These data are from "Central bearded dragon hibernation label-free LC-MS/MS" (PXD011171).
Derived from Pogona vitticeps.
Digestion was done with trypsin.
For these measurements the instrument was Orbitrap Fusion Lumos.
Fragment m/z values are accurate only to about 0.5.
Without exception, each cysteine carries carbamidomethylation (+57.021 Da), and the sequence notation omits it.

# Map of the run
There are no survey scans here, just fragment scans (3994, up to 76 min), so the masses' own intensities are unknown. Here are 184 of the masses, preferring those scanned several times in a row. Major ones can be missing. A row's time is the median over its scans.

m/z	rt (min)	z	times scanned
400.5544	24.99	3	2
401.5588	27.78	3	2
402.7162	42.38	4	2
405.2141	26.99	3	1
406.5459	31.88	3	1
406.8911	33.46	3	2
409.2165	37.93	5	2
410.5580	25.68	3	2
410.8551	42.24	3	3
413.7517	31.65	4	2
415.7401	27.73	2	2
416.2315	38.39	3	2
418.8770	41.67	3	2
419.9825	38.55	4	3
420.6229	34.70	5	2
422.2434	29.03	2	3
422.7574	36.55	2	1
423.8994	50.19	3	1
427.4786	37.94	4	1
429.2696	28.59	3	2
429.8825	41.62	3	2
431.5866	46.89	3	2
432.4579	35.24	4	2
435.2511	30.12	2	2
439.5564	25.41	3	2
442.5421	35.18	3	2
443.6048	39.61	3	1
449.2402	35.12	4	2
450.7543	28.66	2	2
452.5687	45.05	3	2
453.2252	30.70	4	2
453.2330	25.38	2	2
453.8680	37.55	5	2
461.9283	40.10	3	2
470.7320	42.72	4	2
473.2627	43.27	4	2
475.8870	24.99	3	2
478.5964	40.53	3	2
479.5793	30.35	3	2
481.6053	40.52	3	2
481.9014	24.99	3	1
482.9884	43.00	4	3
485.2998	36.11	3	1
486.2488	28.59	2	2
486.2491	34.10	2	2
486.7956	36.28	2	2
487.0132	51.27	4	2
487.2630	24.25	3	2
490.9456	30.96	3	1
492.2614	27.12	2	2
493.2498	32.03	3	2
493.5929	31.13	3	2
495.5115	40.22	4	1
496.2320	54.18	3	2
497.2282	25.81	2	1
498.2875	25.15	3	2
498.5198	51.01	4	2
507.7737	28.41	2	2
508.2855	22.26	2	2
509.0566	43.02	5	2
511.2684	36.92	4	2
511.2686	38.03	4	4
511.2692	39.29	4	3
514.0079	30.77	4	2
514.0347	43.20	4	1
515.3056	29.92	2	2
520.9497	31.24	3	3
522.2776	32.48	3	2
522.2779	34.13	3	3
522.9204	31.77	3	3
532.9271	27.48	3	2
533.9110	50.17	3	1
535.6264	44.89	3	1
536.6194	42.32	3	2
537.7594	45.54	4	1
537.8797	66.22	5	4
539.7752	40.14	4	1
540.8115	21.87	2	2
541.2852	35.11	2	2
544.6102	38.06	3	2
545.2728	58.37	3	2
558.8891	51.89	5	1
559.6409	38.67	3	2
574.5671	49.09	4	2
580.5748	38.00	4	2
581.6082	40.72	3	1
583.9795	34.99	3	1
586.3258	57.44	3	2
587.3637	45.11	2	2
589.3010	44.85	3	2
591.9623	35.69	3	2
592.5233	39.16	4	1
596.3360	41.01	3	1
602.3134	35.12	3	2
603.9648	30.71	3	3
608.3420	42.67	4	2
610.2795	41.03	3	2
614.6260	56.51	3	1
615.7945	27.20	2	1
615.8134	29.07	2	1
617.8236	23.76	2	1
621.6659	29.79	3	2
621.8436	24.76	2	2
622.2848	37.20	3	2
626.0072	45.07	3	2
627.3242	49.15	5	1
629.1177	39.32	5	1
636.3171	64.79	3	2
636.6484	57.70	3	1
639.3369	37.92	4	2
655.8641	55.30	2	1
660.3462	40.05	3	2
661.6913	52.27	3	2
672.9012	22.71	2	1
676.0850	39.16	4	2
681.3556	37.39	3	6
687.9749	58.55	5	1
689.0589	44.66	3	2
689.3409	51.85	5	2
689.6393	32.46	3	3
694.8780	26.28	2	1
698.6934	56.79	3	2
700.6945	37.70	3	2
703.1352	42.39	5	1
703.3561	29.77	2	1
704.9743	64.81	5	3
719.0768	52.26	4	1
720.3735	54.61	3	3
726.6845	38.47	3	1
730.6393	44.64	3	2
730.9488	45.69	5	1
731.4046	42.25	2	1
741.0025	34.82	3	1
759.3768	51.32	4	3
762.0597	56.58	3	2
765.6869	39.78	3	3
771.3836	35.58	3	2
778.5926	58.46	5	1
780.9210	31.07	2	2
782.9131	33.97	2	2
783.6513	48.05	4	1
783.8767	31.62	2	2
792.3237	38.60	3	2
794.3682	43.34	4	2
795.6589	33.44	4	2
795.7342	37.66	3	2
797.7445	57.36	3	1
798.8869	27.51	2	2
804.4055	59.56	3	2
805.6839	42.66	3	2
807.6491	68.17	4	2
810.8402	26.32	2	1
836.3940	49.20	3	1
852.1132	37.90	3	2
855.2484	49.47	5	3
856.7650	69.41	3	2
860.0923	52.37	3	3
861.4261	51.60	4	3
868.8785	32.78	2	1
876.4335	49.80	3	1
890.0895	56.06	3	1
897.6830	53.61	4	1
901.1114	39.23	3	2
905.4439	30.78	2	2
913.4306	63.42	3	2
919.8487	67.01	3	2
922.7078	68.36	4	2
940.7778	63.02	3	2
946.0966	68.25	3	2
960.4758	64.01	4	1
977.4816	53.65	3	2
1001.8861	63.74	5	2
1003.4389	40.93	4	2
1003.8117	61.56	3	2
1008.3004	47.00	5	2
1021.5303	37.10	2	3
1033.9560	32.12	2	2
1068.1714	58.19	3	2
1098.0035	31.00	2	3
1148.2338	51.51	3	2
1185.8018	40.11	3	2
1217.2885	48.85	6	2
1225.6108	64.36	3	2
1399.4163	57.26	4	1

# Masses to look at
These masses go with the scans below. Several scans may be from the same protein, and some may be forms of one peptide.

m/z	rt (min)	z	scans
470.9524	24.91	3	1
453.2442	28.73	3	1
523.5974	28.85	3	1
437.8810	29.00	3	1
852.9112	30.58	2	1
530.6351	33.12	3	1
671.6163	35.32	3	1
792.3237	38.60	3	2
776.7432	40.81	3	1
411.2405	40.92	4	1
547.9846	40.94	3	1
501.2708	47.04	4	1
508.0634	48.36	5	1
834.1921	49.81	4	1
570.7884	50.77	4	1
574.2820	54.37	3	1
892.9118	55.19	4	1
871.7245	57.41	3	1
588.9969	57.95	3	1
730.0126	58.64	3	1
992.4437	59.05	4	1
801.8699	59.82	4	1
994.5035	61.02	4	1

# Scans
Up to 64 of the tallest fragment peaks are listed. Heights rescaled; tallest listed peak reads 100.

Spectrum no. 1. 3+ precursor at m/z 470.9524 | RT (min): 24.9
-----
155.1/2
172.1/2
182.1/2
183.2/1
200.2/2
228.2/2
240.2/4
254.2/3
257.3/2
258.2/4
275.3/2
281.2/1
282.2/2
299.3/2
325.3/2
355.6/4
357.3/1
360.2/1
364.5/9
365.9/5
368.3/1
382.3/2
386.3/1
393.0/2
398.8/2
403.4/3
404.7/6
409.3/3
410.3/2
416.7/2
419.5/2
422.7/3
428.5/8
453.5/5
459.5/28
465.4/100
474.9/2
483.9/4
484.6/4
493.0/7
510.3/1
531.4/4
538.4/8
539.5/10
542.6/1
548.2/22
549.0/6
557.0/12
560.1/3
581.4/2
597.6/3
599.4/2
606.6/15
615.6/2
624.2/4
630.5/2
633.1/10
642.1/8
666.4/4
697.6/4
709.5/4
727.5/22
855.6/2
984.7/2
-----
What each peak is: y3 (403.4) | y4 (531.4) | y5 (630.5) | y6 (727.5) | y6^2 (364.5) | y7 (855.6) | y8^2 (493.0) | y9^2 (557.0) | y10^2 (606.6) | y11^2 (642.1) | b3 (299.3) | y2-NH3 (258.2) | b3-NH3 (282.2) | b4-H2O (409.3) | b5-H2O (538.4) | b6-H2O (666.4) | y9-H2O^2 or y9-NH3^2 (548.2) | b11^2 or y11-H2O^2 (633.1) | p-H2O^3 (465.4)
Sequences that fit:
- QAVQEKPVKKQK	very high
Protein: Activated RNA polymerase II transcriptional coactivator p15 (SUB1, A0A6J0UU21)

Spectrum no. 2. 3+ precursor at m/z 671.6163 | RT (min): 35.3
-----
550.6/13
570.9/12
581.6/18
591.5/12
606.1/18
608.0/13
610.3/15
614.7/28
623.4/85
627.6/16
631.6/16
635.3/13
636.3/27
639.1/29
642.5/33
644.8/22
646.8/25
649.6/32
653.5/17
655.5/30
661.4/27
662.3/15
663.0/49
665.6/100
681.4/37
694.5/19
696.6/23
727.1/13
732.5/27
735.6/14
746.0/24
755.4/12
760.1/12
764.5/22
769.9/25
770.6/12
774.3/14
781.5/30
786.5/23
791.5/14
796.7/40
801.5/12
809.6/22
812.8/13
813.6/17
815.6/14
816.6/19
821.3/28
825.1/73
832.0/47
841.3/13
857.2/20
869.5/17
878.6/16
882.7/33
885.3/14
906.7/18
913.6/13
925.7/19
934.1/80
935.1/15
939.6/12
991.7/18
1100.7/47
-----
What each peak is: y6 (681.4) | y12^2 (694.5) | y14^2 (781.5) | y15^2 (825.1) | y16^2 (906.7) | p-H2O^3 (665.6)
Sequences that fit:
- SGGYSSSRDYGSQGGYNDR	moderate
Protein: a variant or close relative of RNA-binding protein 3 (LOC110081131, A0A6J0TXJ0), if the peptide is right

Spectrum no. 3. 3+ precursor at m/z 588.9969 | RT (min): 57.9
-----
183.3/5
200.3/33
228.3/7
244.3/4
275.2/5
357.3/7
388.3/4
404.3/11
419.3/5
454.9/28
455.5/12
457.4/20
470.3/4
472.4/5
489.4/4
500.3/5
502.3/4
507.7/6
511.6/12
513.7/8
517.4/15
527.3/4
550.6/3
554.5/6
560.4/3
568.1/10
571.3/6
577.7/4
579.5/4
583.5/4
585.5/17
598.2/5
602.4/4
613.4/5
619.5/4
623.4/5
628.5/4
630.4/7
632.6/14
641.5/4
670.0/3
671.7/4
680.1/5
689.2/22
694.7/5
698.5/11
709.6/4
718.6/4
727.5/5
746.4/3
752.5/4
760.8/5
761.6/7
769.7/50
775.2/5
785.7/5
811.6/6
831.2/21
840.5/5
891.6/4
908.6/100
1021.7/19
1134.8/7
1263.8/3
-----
What each peak is: y4 (457.4) | y5 (585.5) | y6 (698.5) | y7 (811.6) | y8 (908.6) | y8^2 (454.9) | y9 (1021.7) | y9^2 (511.6) | y10 (1134.8) | y10^2 (568.1) | y11 (1263.8) | y11^2 (632.6) | y13^2 (769.7) | b2 (228.3) | b3 (388.3) | b4 (502.3) | y8-NH3 (891.6) | b5-H2O (613.4) | b7-NH3 (840.5) | a2 (200.3)
Sequences that fit:
- NICNELLPLIKPQGR	very high
Protein: carbonyl reductase (NADPH) (LOC110076821, A0A6J0T904)

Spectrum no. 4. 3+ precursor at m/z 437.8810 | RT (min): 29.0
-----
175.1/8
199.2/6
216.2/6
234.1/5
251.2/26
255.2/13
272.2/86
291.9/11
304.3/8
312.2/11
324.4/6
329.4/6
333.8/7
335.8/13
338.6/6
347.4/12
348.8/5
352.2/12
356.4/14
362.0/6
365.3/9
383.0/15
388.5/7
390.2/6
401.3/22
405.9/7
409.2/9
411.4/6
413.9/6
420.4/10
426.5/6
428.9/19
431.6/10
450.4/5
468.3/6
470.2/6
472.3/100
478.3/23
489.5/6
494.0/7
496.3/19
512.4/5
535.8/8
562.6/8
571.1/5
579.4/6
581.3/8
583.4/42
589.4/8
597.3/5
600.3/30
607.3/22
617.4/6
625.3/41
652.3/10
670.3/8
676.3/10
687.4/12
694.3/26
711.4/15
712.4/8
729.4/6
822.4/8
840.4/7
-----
What each peak is: y1 (175.1) | y2 (272.2) | y3 (401.3) | y4 (472.3) | y5 (600.3) | y6 (687.4) | b2 (251.2) | b3 (352.2) | b5 (496.3) | b6 (625.3) | b8 (840.4) | y2-NH3 (255.2) | y5-NH3 (583.4) | y6-NH3 (670.3) | b5-H2O (478.3) | b6-H2O (607.3) | b7-H2O (694.3) | b8-H2O (822.4) | a5 (468.3) | b4 or y7^2 (409.2)
Sequences that fit:
- LHTGSESQAEPR	very high
Protein: Rap1 GTPase-activating protein 2 isoform X1 (RAP1GAP2, A0ABM5EMF0)

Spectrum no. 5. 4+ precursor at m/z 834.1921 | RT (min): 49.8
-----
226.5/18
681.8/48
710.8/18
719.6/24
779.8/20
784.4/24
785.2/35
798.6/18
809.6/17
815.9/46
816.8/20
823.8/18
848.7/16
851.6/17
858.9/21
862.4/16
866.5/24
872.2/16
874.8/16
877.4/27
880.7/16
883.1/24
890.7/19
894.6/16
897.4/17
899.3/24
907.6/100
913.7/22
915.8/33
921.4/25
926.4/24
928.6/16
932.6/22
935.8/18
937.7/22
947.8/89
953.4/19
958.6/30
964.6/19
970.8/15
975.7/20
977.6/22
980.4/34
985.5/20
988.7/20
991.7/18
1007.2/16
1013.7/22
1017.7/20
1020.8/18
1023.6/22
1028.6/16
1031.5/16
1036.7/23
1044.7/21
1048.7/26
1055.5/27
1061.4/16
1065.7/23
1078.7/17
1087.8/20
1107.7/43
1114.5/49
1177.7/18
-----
What each peak is: y9 (977.6) | y10 (1048.7) | y11 (1177.7) | y17^2 (907.6) | y19^3 (681.8) | y20^2 (1065.7) | y21^2 (1114.5) | b8 (937.7) | b9 (1036.7) | b10 (1107.7) | y7 or b15^2 (809.6)
Sequences that fit:
- MQEPLKPIVAPSQTPSPQNLEAAPQPPPRSK	high
Protein: phosphoinositide 5-phosphatase (SYNJ1, A0A6J0TTL3)

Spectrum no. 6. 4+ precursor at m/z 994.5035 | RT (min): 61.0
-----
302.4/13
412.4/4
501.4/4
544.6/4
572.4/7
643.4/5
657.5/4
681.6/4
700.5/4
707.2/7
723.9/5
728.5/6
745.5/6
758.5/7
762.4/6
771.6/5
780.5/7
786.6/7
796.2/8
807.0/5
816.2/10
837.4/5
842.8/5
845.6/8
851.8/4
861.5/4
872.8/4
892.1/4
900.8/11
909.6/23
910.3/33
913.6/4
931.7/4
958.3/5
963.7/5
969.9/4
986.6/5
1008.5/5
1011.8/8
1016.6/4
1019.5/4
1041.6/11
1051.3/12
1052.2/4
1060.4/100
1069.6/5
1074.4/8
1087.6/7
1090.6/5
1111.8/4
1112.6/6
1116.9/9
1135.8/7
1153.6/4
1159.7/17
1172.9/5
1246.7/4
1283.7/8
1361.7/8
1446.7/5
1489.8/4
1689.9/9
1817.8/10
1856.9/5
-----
What each peak is: y2 (302.4) | y6 (758.5) | y19^2 (1011.8) | y20^2 (1060.4) | y21^2 (1116.9) | b10 (986.6) | b11 (1087.6) | b11^2 (544.6) | b13 (1283.7) | b14 (1446.7) | b14^2 (723.9) | b15^2 (780.5) | b16^2 (816.2) | b17^2 (872.8) | b18 (1856.9) | y9-H2O (1041.6) | y20-H2O^2 (1051.3) | b11-H2O (1069.6) | a6 (572.4)
Sequences that fit:
- ATKSPDEGAETPVYLALLPPGANGPHGQFVSDKTVQPW	high
Protein: carbonyl reductase (NADPH) (LOC110076821, A0A6J0T904)

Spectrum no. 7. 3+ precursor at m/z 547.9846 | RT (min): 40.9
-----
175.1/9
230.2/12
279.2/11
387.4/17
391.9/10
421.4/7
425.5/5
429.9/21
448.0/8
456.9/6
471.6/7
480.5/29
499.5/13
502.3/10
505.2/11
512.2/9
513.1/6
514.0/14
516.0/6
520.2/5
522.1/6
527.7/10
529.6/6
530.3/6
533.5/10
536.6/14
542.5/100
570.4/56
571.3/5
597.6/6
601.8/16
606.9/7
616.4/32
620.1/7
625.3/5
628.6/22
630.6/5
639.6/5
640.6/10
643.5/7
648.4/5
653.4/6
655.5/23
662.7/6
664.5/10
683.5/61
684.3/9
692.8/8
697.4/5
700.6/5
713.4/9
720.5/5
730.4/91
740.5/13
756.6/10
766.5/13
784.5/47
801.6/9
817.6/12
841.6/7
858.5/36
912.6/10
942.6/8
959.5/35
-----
What each peak is: y1 (175.1) | y3 (387.4) | y4 (502.3) | y5 (616.4) | y6 (730.4) | y7 (858.5) | y7^2 (429.9) | y8 (959.5) | y8^2 (480.5) | y12^2 (643.5) | b6 (570.4) | b7 (683.5) | b8 (784.5) | b9 (912.6) | b9^2 (456.9) | b10^2 (514.0) | b12^2 (628.6) | y6-NH3 (713.4) | y8-NH3 (942.6) | b8-H2O (766.5) | a2 (230.2) | b6+i (571.3) | b7+i (684.3)
Sequences that fit:
- TRVAAAITKNNDLVR	very high
Protein: Tropomodulin-2 (LOC110077226, A0A6J0TB30)

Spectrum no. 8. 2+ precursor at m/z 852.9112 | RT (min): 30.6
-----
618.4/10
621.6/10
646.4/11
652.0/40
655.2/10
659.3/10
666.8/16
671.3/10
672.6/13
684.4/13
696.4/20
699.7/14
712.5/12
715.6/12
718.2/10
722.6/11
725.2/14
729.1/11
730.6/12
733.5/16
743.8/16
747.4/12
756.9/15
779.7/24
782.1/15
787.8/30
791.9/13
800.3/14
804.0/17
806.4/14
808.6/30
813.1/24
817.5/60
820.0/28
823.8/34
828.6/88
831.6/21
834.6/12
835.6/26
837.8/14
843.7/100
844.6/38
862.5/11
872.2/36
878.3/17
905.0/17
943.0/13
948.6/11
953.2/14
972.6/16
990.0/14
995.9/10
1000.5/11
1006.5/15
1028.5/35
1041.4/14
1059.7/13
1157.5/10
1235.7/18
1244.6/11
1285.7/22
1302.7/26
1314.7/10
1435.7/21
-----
What each peak is: y6 (646.4) | y7 (733.5) | y8 (862.5) | y10 (1006.5) | y12 (1235.7) | y12^2 (618.4) | y14 (1435.7) | b9 (972.6) | b10 (1059.7) | b12 (1302.7) | b12^2 (652.0) | b15^2 (808.6) | b12-NH3 (1285.7) | p-H2O^2 (843.7)
Sequences that fit:
- IRAETQGSESSRPSEA	very high
Protein: B-cell CLL/lymphoma 7 protein family member C (BCL7C, A0A6J0USL8)

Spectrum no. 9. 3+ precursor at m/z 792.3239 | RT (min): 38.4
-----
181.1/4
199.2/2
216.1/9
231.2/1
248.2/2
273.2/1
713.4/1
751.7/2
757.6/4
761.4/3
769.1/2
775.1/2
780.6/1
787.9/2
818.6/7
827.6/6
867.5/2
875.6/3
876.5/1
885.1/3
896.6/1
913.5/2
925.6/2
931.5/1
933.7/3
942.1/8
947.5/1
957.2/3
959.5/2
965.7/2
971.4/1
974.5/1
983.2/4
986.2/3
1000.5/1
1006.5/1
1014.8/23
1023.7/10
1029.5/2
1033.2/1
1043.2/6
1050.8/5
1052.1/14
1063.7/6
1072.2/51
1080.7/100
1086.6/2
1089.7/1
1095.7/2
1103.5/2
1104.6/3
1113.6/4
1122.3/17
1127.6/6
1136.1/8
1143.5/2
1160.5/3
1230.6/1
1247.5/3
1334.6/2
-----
What each peak is: y10 (1160.5) | y11 (1247.5) | y12 (1334.6) | y14^2 (827.6) | y15^2 (885.1) | y16^2 (942.1) | y17^2 (1023.7) | y18^2 (1052.1) | y19^2 (1080.7) | b2 (216.1) | b18^2 (983.2) | b20^2 (1122.3) | y17-H2O^2 or y17-NH3^2 (1014.8)
Sequences that fit:
- SQGGYNDRYSSGGSYRDNYDN	very high
Protein: RNA-binding protein 3 (LOC110081131, A0A6J0TXJ0)

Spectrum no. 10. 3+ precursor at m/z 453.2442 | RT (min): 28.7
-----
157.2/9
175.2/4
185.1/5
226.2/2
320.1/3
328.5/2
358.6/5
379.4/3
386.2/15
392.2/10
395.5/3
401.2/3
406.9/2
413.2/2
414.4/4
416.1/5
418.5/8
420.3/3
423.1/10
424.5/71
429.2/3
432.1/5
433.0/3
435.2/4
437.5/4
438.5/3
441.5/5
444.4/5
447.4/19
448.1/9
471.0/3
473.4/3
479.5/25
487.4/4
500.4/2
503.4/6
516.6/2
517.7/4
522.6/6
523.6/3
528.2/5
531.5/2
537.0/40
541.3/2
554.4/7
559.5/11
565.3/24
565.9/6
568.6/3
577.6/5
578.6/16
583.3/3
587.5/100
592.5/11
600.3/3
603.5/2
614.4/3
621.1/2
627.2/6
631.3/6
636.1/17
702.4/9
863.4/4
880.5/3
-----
What each peak is: y1 (175.2) | y7^2 (423.1) | y8^2 (479.5) | y9^2 (537.0) | y10^2 (587.5) | y10^3 (392.2) | y11^2 (636.1) | y11^3 (424.5) | b2 (185.1) | b4 (401.2) | b11^2 (592.5) | a2 or y1-H2O (157.2) | y10-H2O^2 or y10-NH3^2 (578.6) | p-H2O^3 (447.4)
Sequences that fit:
- SPTDIKSRNSPR	very high
Protein: Rap1 GTPase-activating protein 2 isoform X1 (RAP1GAP2, A0ABM5EMF0)

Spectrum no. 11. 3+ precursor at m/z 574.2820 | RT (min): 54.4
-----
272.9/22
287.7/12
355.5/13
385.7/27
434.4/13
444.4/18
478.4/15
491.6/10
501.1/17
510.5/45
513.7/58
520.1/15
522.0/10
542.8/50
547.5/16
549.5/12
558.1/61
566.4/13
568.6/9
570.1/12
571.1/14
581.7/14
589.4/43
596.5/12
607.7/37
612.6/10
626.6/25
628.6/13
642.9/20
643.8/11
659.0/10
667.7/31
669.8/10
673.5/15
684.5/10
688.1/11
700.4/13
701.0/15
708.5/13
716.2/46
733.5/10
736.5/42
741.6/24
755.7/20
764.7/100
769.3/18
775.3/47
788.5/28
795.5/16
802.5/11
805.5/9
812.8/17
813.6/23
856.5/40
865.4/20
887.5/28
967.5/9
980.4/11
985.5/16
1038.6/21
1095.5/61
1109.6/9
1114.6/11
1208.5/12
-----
What each peak is: y4 (513.7) | y5 (626.6) | y6 (741.6) | y7 (856.5) | y8 (985.5) | y13^2 (795.5) | b5 (589.4) | b6 (736.5) | b7 (865.4) | b8 (980.4) | b9 (1095.5) | b10 (1208.5) | p-H2O^3 (568.6)
Sequences that fit:
- MRETAFEDDLQLPR	very high
Protein: G-protein coupled receptor family C group 5 member B isoform X1 (GPRC5B, A0ABM5EZ47)

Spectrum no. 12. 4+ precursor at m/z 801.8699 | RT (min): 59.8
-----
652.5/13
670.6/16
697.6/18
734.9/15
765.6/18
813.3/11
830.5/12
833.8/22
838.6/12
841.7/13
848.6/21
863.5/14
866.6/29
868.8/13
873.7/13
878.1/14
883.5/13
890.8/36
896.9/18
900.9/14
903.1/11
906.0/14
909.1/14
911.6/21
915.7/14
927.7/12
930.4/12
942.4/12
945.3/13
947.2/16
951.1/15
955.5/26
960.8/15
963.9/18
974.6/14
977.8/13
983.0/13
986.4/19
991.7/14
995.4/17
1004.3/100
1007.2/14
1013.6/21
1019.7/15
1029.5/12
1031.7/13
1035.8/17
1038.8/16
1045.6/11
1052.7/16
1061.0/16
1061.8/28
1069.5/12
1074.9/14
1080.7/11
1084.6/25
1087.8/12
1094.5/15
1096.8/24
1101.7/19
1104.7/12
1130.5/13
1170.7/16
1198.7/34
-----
What each peak is: y10 (1035.8) | y17^2 (890.8) | y18^2 (955.5) | y19^2 (1004.3) | y21^2 (1096.8) | b6 (652.5) | b7 (765.6) | b8 (866.6) | b9 (1013.6) | b10 (1084.6) | b11 (1198.7)
Sequences that fit:
- SRGFGFITFANPENASDAMRAMNGESVDGR	very high
Protein: RNA-binding protein 3 (LOC110081131, A0A6J0TXJ0)

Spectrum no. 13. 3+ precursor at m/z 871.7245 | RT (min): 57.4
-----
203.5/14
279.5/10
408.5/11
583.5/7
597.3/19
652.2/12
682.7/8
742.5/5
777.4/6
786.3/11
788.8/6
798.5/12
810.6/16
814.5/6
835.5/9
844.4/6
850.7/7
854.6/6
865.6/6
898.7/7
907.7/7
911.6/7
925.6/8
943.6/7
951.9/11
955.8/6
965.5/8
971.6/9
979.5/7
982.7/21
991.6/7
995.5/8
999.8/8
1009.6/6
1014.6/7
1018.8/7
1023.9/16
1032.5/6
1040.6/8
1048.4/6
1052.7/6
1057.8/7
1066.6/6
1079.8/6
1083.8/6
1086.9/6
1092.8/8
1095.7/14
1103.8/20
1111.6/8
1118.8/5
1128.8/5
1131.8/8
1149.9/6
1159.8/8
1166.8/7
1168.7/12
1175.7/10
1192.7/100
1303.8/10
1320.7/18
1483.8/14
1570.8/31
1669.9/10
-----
What each peak is: y4 (583.5) | y5 (682.7) | y6 (810.6) | y7 (925.6) | y8 (982.7) | y9 (1095.7) | y10 (1192.7) | y11 (1320.7) | y12 (1483.8) | y12^2 (742.5) | y13 (1570.8) | y13^2 (786.3) | y14 (1669.9) | y14^2 (835.5) | y16^2 (951.9) | y18^2 (1023.9) | y19^2 (1103.8) | y8-NH3 (965.5) | y10-NH3 (1175.7) | y11-NH3 (1303.8) | y11-H2O^2 (652.2) | y18-H2O^2 (1014.6) | a5 or y10^2 (597.3)
Sequences that fit:
- MM(+15.99)ECGSTMVSYQPLGDKVNFFR	low
- M(+15.99)MECGSTMVSYQPLGDKVNFFR	low
Same sequence; the site is what is uncertain.
Protein: Glutamate decarboxylase 2 (GAD2, A0A6J0UD59)

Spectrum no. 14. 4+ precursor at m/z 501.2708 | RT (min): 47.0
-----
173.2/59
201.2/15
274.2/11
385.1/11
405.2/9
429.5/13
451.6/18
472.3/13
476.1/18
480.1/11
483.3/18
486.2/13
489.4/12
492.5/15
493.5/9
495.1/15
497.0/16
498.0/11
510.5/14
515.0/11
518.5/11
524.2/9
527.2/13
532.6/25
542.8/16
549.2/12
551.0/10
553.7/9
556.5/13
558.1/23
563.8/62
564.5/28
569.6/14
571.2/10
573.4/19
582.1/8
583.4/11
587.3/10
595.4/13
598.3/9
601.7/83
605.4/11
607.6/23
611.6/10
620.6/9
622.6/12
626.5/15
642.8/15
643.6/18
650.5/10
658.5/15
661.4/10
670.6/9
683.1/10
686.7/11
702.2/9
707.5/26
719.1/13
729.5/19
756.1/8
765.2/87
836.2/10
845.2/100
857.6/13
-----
What each peak is: y4 (472.3) | y7 (729.5) | y8 (857.6) | y11^2 (607.6) | y13^2 (707.5) | y14^2 (765.2) | y15^2 (845.2) | y15^3 (563.8) | y16^3 (601.7) | b2 (201.2) | a2 (173.2) | y5 or b10^2 (573.4) | p-H2O^4 (497.0)
Sequences that fit:
- SIICDEAEVKKGVTLSPR	very high
Protein: Translation initiation factor eIF2B subunit epsilon (EIF2B5, A0ABM5G418)

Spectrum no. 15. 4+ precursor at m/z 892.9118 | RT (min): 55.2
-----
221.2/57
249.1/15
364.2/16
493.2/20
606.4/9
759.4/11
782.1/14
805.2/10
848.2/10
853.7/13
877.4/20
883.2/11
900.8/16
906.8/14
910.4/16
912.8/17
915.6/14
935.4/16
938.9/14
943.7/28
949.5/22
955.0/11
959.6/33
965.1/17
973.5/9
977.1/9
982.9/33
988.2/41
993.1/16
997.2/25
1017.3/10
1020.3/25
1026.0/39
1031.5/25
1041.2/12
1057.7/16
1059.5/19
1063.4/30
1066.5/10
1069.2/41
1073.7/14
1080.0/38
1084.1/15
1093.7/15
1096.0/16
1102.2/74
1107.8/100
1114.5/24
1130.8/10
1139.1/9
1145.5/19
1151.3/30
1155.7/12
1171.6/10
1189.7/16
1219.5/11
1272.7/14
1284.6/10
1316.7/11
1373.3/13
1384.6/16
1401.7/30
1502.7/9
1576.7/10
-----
What each peak is: y11 (1189.7) | y13 (1401.7) | y14 (1502.7) | y20^2 (1066.5) | y21^2 (1102.2) | y22^2 (1130.8) | y28^3 (965.1) | y31^3 (1069.2) | y32^3 (1107.8) | b2 (249.1) | b3 (364.2) | b4 (493.2) | b5 (606.4) | b31^3 (1080.0) | y8-NH3 (759.4) | y11-H2O (1171.6) | y13-NH3 (1384.6) | y20-H2O^2 (1057.7) | a2 (221.2)
Sequences that fit:
- TFDEIASGFRQGGASQGDNKTPDEFHSLGADSQV	very high
Protein: Solute carrier family 2, facilitated glucose transporter member 1 (SLC2A1, A0ABM5EL50)

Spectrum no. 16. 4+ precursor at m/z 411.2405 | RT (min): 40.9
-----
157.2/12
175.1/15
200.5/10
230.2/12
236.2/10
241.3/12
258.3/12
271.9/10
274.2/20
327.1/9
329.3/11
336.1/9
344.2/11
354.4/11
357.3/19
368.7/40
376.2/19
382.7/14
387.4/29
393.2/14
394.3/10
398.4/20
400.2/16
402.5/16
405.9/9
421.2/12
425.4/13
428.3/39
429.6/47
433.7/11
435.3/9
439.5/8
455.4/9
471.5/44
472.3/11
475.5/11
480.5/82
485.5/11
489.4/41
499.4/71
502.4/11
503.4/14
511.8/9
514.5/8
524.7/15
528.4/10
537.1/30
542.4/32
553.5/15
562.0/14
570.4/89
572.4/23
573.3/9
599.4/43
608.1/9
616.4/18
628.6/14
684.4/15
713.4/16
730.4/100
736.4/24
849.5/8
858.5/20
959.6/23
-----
The same neutral mass as scan 7, at another charge and at about the same time. Shared peaks include scan 7's y1, y3, y4, y5, y6, y7, y8 and y8^2.
What each peak is: y1 (175.1) | y2 (274.2) | y3 (387.4) | y4 (502.4) | y5 (616.4) | y6 (730.4) | y7 (858.5) | y8 (959.6) | y8^2 (480.5) | y9^2 (537.1) | y10^2 (572.4) | y11^2 (608.1) | b2 (258.3) | b3 (357.3) | b4 (428.3) | b5 (499.4) | b6 (570.4) | b8^2 (393.2) | b12^2 (628.6) | y1-H2O (157.2) | y6-NH3 (713.4) | b11-H2O^2 (562.0) | a2 (230.2) | a3 (329.3) | a6 (542.4) | y12^3 or y7^2 (429.6)
Sequences that fit:
- TRVAAAITKNNDLVR	very high
Protein: Tropomodulin-2 (LOC110077226, A0A6J0TB30)

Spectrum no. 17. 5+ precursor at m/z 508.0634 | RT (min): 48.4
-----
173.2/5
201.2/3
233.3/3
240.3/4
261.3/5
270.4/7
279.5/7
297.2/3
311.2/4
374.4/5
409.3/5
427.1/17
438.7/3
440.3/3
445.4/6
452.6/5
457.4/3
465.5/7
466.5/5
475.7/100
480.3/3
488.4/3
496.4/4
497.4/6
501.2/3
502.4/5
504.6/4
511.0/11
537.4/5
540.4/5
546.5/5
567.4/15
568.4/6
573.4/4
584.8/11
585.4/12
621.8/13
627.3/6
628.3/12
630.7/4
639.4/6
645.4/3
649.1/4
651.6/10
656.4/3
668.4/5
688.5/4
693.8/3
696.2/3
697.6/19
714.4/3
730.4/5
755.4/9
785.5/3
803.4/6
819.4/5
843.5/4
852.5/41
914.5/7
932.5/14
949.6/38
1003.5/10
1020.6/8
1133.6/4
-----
What each peak is: y3 (409.3) | y4 (537.4) | y5 (668.4) | y6 (755.4) | y7 (852.5) | y8 (949.6) | y8^2 (475.7) | y9 (1020.6) | y9^2 (511.0) | y10 (1133.6) | y11^2 (649.1) | y12^2 (697.6) | y15^3 (584.8) | y17^3 (651.6) | b4 (457.4) | b6 (585.4) | b7 (656.4) | y16-H2O^3 (621.8) | b2-NH3 (240.3) | b4-NH3 (440.3) | b5-H2O (496.4) | b5-NH3 (497.4) | b7-NH3 (639.4) | y7^2 or y11-H2O^3 (427.1) | y10^2 or b6-H2O (567.4)
Sequences that fit:
- QKSIGAAEDDKPYLAPPSMKFSR	very high
Protein: SH3 and multiple ankyrin repeat domains protein 1 isoform X1 (SHANK1, A0ABM5GSB1)

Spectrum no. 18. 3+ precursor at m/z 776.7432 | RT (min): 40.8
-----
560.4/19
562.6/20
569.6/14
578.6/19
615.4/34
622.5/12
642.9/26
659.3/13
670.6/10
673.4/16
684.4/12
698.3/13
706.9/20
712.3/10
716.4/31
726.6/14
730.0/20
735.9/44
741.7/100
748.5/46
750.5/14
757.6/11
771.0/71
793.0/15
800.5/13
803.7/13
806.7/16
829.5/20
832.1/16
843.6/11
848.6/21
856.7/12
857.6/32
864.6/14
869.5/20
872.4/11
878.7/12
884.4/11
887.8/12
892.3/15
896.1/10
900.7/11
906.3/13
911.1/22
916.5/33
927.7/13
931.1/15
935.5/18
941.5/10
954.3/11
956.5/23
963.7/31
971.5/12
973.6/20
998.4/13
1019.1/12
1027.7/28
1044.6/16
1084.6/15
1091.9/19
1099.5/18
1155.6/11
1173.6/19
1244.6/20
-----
What each peak is: y5 (615.4) | y6 (716.4) | y7 (829.5) | y8 (916.5) | y9 (1044.6) | y10 (1173.6) | y11 (1244.6) | y16^2 (887.8) | b6 (684.4) | b8 (869.5) | b9 (956.5) | b10 (1084.6) | b13^2 (706.9) | b14^2 (750.5) | b16^2 (857.6) | b18^2 (963.7) | b19^2 (1027.7) | b20^2 (1091.9) | b11^2 or y10-H2O^2 (578.6) | b12^2 or b18^3 (642.9) | b11 or y10-H2O (1155.6) | p-H2O^3 (771.0)
Sequences that fit:
- LALTREANSKAEQSITPDQQK	very high
Protein: Protein kinase C and casein kinase substrate in neurons protein 1 isoform X1 (PACSIN1, A0ABM5G786)

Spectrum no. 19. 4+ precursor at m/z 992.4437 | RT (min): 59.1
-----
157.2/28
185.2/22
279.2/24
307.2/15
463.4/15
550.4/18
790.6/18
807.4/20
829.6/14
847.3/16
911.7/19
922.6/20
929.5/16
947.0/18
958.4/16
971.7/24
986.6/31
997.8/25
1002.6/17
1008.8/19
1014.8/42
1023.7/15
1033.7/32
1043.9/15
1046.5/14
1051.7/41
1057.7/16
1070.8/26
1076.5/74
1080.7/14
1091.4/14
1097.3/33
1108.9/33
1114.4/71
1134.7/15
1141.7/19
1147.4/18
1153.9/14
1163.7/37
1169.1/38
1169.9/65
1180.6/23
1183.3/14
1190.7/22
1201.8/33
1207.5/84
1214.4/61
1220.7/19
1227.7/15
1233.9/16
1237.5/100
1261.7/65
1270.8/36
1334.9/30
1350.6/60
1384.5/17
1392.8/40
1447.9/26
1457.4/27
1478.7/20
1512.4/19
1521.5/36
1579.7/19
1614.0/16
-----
What each peak is: y2 (307.2) | y4 (550.4) | y6 (807.4) | y7 (922.6) | y8 (1051.7) | y9 (1180.6) | y10 (1237.5) | y11 (1350.6) | y12 (1478.7) | y13 (1579.7) | y13^2 (790.6) | y15^2 (911.7) | y17^2 (997.8) | y19^2 (1097.3) | y21^2 (1214.4) | y22^2 (1270.8) | y24^2 (1392.8) | y25^3 (971.7) | y26^2 (1521.5) | y26^3 (1014.8) | y28^2 (1614.0) | y28^3 (1076.5) | y30^3 (1169.1) | y31^3 (1207.5) | b2 (185.2) | b4 (463.4) | b10 (1183.3) | y25-H2O^2 (1447.9) | y26-H2O^2 (1512.4) | a2 (157.2) | y32^3 or y22-H2O^2 (1261.7)
Sequences that fit:
- ALYDYDGQEQDELSFKAGDELTKLGEEDEQGWCK	very high
Protein: Protein kinase C and casein kinase substrate in neurons protein 1 isoform X1 (PACSIN1, A0ABM5G786)

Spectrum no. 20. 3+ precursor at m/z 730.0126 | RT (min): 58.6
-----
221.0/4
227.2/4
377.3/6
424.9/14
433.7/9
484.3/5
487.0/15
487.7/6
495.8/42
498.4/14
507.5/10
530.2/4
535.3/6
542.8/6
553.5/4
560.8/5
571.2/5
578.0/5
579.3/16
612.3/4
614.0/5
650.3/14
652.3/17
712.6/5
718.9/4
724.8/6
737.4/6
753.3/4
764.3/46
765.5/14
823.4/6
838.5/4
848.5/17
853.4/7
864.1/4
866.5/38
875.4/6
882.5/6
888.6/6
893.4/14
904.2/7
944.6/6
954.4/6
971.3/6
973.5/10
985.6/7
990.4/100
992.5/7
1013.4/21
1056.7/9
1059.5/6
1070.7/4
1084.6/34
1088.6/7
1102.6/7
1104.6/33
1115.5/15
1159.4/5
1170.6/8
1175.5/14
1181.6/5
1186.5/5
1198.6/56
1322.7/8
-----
Against scan 12, the neutral mass is about 1016.43 Da lighter. Recurring here: scan 12's b6, b8, b9, b10 and b11. Moved by the same mass, divided by the ion's charge: scan 12's y19^2 to 495.8 (y9^2 here).
What each peak is: y3 (377.3) | y5 (579.3) | y6 (650.3) | y7 (764.3) | y8 (893.4) | y9 (990.4) | y9^2 (495.8) | y10 (1104.6) | y11 (1175.5) | y12 (1322.7) | y17^2 (944.6) | b6 (652.3) | b8 (866.5) | b8^2 (433.7) | b9 (1013.4) | b9^2 (507.5) | b10 (1084.6) | b10^2 (542.8) | b11 (1198.6) | y8-H2O (875.4) | b2-NH3 (227.2) | b8-H2O (848.5) | b8-H2O^2 (424.9) | b9-H2O^2 (498.4) | b11-NH3 (1181.6) | a7 (737.4) | a8 (838.5)
Sequences that fit:
- SRGFGFITFANPENASDAMR	very high
Protein: RNA-binding protein 3 (LOC110081131, A0A6J0TXJ0)

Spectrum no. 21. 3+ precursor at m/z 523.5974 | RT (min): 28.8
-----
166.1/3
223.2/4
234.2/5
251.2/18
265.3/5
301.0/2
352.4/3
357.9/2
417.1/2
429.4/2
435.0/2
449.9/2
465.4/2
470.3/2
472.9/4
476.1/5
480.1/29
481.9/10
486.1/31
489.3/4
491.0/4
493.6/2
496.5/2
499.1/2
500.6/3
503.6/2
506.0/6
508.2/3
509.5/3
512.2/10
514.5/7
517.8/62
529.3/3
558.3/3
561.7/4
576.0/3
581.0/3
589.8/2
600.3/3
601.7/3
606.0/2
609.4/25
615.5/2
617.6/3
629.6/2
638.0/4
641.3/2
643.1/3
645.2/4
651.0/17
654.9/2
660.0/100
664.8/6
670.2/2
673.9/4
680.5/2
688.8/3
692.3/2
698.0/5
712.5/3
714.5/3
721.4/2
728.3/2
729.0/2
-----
What each peak is: y4 (529.3) | y8^2 (472.9) | y10^2 (581.0) | y11^2 (609.4) | y12^2 (660.0) | y13^3 (486.1) | b2 (251.2) | y12-H2O^2 (651.0) | y13-H2O^3 (480.1) | a2 (223.2) | p-H2O^3 (517.8)
Sequences that fit:
- LHTGSESQAEPRTR	very high
Protein: Rap1 GTPase-activating protein 2 isoform X1 (RAP1GAP2, A0ABM5EMF0)

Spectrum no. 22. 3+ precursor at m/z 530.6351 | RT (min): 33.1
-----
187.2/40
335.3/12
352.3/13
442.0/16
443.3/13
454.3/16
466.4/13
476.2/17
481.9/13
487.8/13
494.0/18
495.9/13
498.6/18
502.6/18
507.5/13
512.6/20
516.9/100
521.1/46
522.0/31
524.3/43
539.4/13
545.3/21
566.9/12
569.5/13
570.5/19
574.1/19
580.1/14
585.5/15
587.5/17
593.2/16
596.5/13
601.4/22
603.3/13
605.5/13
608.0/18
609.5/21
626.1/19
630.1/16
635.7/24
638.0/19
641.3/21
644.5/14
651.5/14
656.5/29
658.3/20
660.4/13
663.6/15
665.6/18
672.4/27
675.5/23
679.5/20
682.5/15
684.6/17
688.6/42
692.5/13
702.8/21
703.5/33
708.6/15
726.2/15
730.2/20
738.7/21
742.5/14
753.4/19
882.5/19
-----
What each peak is: y5 (570.5) | y8 (882.5) | y8^2 (442.0) | y10^2 (574.1) | y11^2 (638.0) | y12^2 (688.6) | b5 (545.3) | a2 (187.2)
Sequences that fit:
- TITKTYPQSPKTPK	high
Protein: MAP7 domain-containing protein 2 isoform X1 (MAP7D2, A0ABM5FYB8)

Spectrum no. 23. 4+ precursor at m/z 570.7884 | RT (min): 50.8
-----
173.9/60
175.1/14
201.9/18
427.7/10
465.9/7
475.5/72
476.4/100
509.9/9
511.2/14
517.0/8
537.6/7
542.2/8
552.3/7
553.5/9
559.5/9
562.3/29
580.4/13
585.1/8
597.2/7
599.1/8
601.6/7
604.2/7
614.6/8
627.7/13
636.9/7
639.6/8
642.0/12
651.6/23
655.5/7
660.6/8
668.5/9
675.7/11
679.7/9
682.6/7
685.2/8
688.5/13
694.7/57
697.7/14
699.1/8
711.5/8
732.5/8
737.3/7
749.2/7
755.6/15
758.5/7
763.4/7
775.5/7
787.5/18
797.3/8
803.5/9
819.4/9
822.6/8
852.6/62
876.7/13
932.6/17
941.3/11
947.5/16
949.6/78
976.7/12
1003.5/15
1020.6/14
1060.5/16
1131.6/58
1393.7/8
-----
Relative to scan 17, the neutral mass is about 256.16 Da lighter. Recurring here: scan 17's y6, y7, y8, y8^2, y9, y12^2, y15^3 and y17^3.
What each peak is: y1 (175.1) | y5 (668.5) | y6 (755.6) | y7 (852.6) | y8 (949.6) | y8^2 (475.5) | y9 (1020.6) | y12 (1393.7) | y12^2 (697.7) | y15^2 (876.7) | y15^3 (585.1) | y16^2 (941.3) | y16^3 (627.7) | y17^2 (976.7) | y17^3 (651.6) | b15^2 (763.4)
Sequences that fit:
- SIGAAEDDKPYLAPPSMKFSR	very high
Protein: SH3 and multiple ankyrin repeat domains protein 1 isoform X1 (SHANK1, A0ABM5GSB1)

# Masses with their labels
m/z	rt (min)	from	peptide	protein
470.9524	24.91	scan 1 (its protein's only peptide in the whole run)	QAVQEKPVKKQK	SUB1 (rests on one peptide)
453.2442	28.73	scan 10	SPTDIKSRNSPR	RAP1GAP2
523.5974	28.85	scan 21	LHTGSESQAEPRTR	RAP1GAP2
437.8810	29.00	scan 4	LHTGSESQAEPR	RAP1GAP2
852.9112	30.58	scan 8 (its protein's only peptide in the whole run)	IRAETQGSESSRPSEA	BCL7C (rests on one peptide)
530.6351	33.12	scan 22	TITKTYPQSPKTPK	MAP7D2
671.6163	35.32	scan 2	SGGYSSSRDYGSQGGYNDR (uncertain)	a variant or close relative of RNA-binding protein 3 (A0A6J0TXJ0), if the peptide is right
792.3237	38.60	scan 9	SQGGYNDRYSSGGSYRDNYDN	RNA-binding protein 3 (A0A6J0TXJ0)
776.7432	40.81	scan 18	LALTREANSKAEQSITPDQQK	PACSIN1
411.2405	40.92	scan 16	TRVAAAITKNNDLVR	Tropomodulin-2 (A0A6J0TB30)
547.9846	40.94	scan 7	TRVAAAITKNNDLVR	Tropomodulin-2 (A0A6J0TB30)
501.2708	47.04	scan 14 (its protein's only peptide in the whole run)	SIICDEAEVKKGVTLSPR	EIF2B5 (rests on one peptide)
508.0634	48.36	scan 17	QKSIGAAEDDKPYLAPPSMKFSR	SHANK1
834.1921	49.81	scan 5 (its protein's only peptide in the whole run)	MQEPLKPIVAPSQTPSPQNLEAAPQPPPRSK	SYNJ1 (rests on one peptide)
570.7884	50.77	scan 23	SIGAAEDDKPYLAPPSMKFSR	SHANK1
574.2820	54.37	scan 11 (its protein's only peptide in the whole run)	MRETAFEDDLQLPR	GPRC5B (rests on one peptide)
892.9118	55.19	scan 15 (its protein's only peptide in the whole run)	TFDEIASGFRQGGASQGDNKTPDEFHSLGADSQV	SLC2A1 (rests on one peptide)
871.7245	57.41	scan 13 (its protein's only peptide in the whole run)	MM(+15.99)ECGSTMVSYQPLGDKVNFFR (site uncertain)	GAD2 (rests on one peptide)
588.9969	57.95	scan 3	NICNELLPLIKPQGR	carbonyl reductase (NADPH) (A0A6J0T904)
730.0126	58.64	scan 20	SRGFGFITFANPENASDAMR	RNA-binding protein 3 (A0A6J0TXJ0)
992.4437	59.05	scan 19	ALYDYDGQEQDELSFKAGDELTKLGEEDEQGWCK	PACSIN1
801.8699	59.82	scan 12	SRGFGFITFANPENASDAMRAMNGESVDGR	RNA-binding protein 3 (A0A6J0TXJ0)
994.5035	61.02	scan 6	ATKSPDEGAETPVYLALLPPGANGPHGQFVSDKTVQPW	carbonyl reductase (NADPH) (A0A6J0T904)

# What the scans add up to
- Scans 3 and 6: 2 peptides of carbonyl reductase (NADPH) (LOC110076821, A0A6J0T904). These scans cover residues 119-133 and 239-276 of its 276 residues.
- Scans 4, 10 and 21: 3 peptides of Rap1 GTPase-activating protein 2 isoform X1 (RAP1GAP2, A0ABM5EMF0). These scans cover residues 579-592 and 710-721 of its 740 residues.
- Scans 9, 12 and 20: 3 peptides of RNA-binding protein 3 (LOC110081131, A0A6J0TXJ0). These scans cover residues 46-75 and 132-152 of its 152 residues. Scan 2 may belong here too.
- Scans 17 and 23: 2 peptides of SH3 and multiple ankyrin repeat domains protein 1 isoform X1 (SHANK1, A0ABM5GSB1). These scans cover residues 841-863 of its 1859 residues.
- Scans 18 and 19: 2 peptides of Protein kinase C and casein kinase substrate in neurons protein 1 isoform X1 (PACSIN1, A0ABM5G786). These scans cover residues 169-189 and 393-426 of its 445 residues.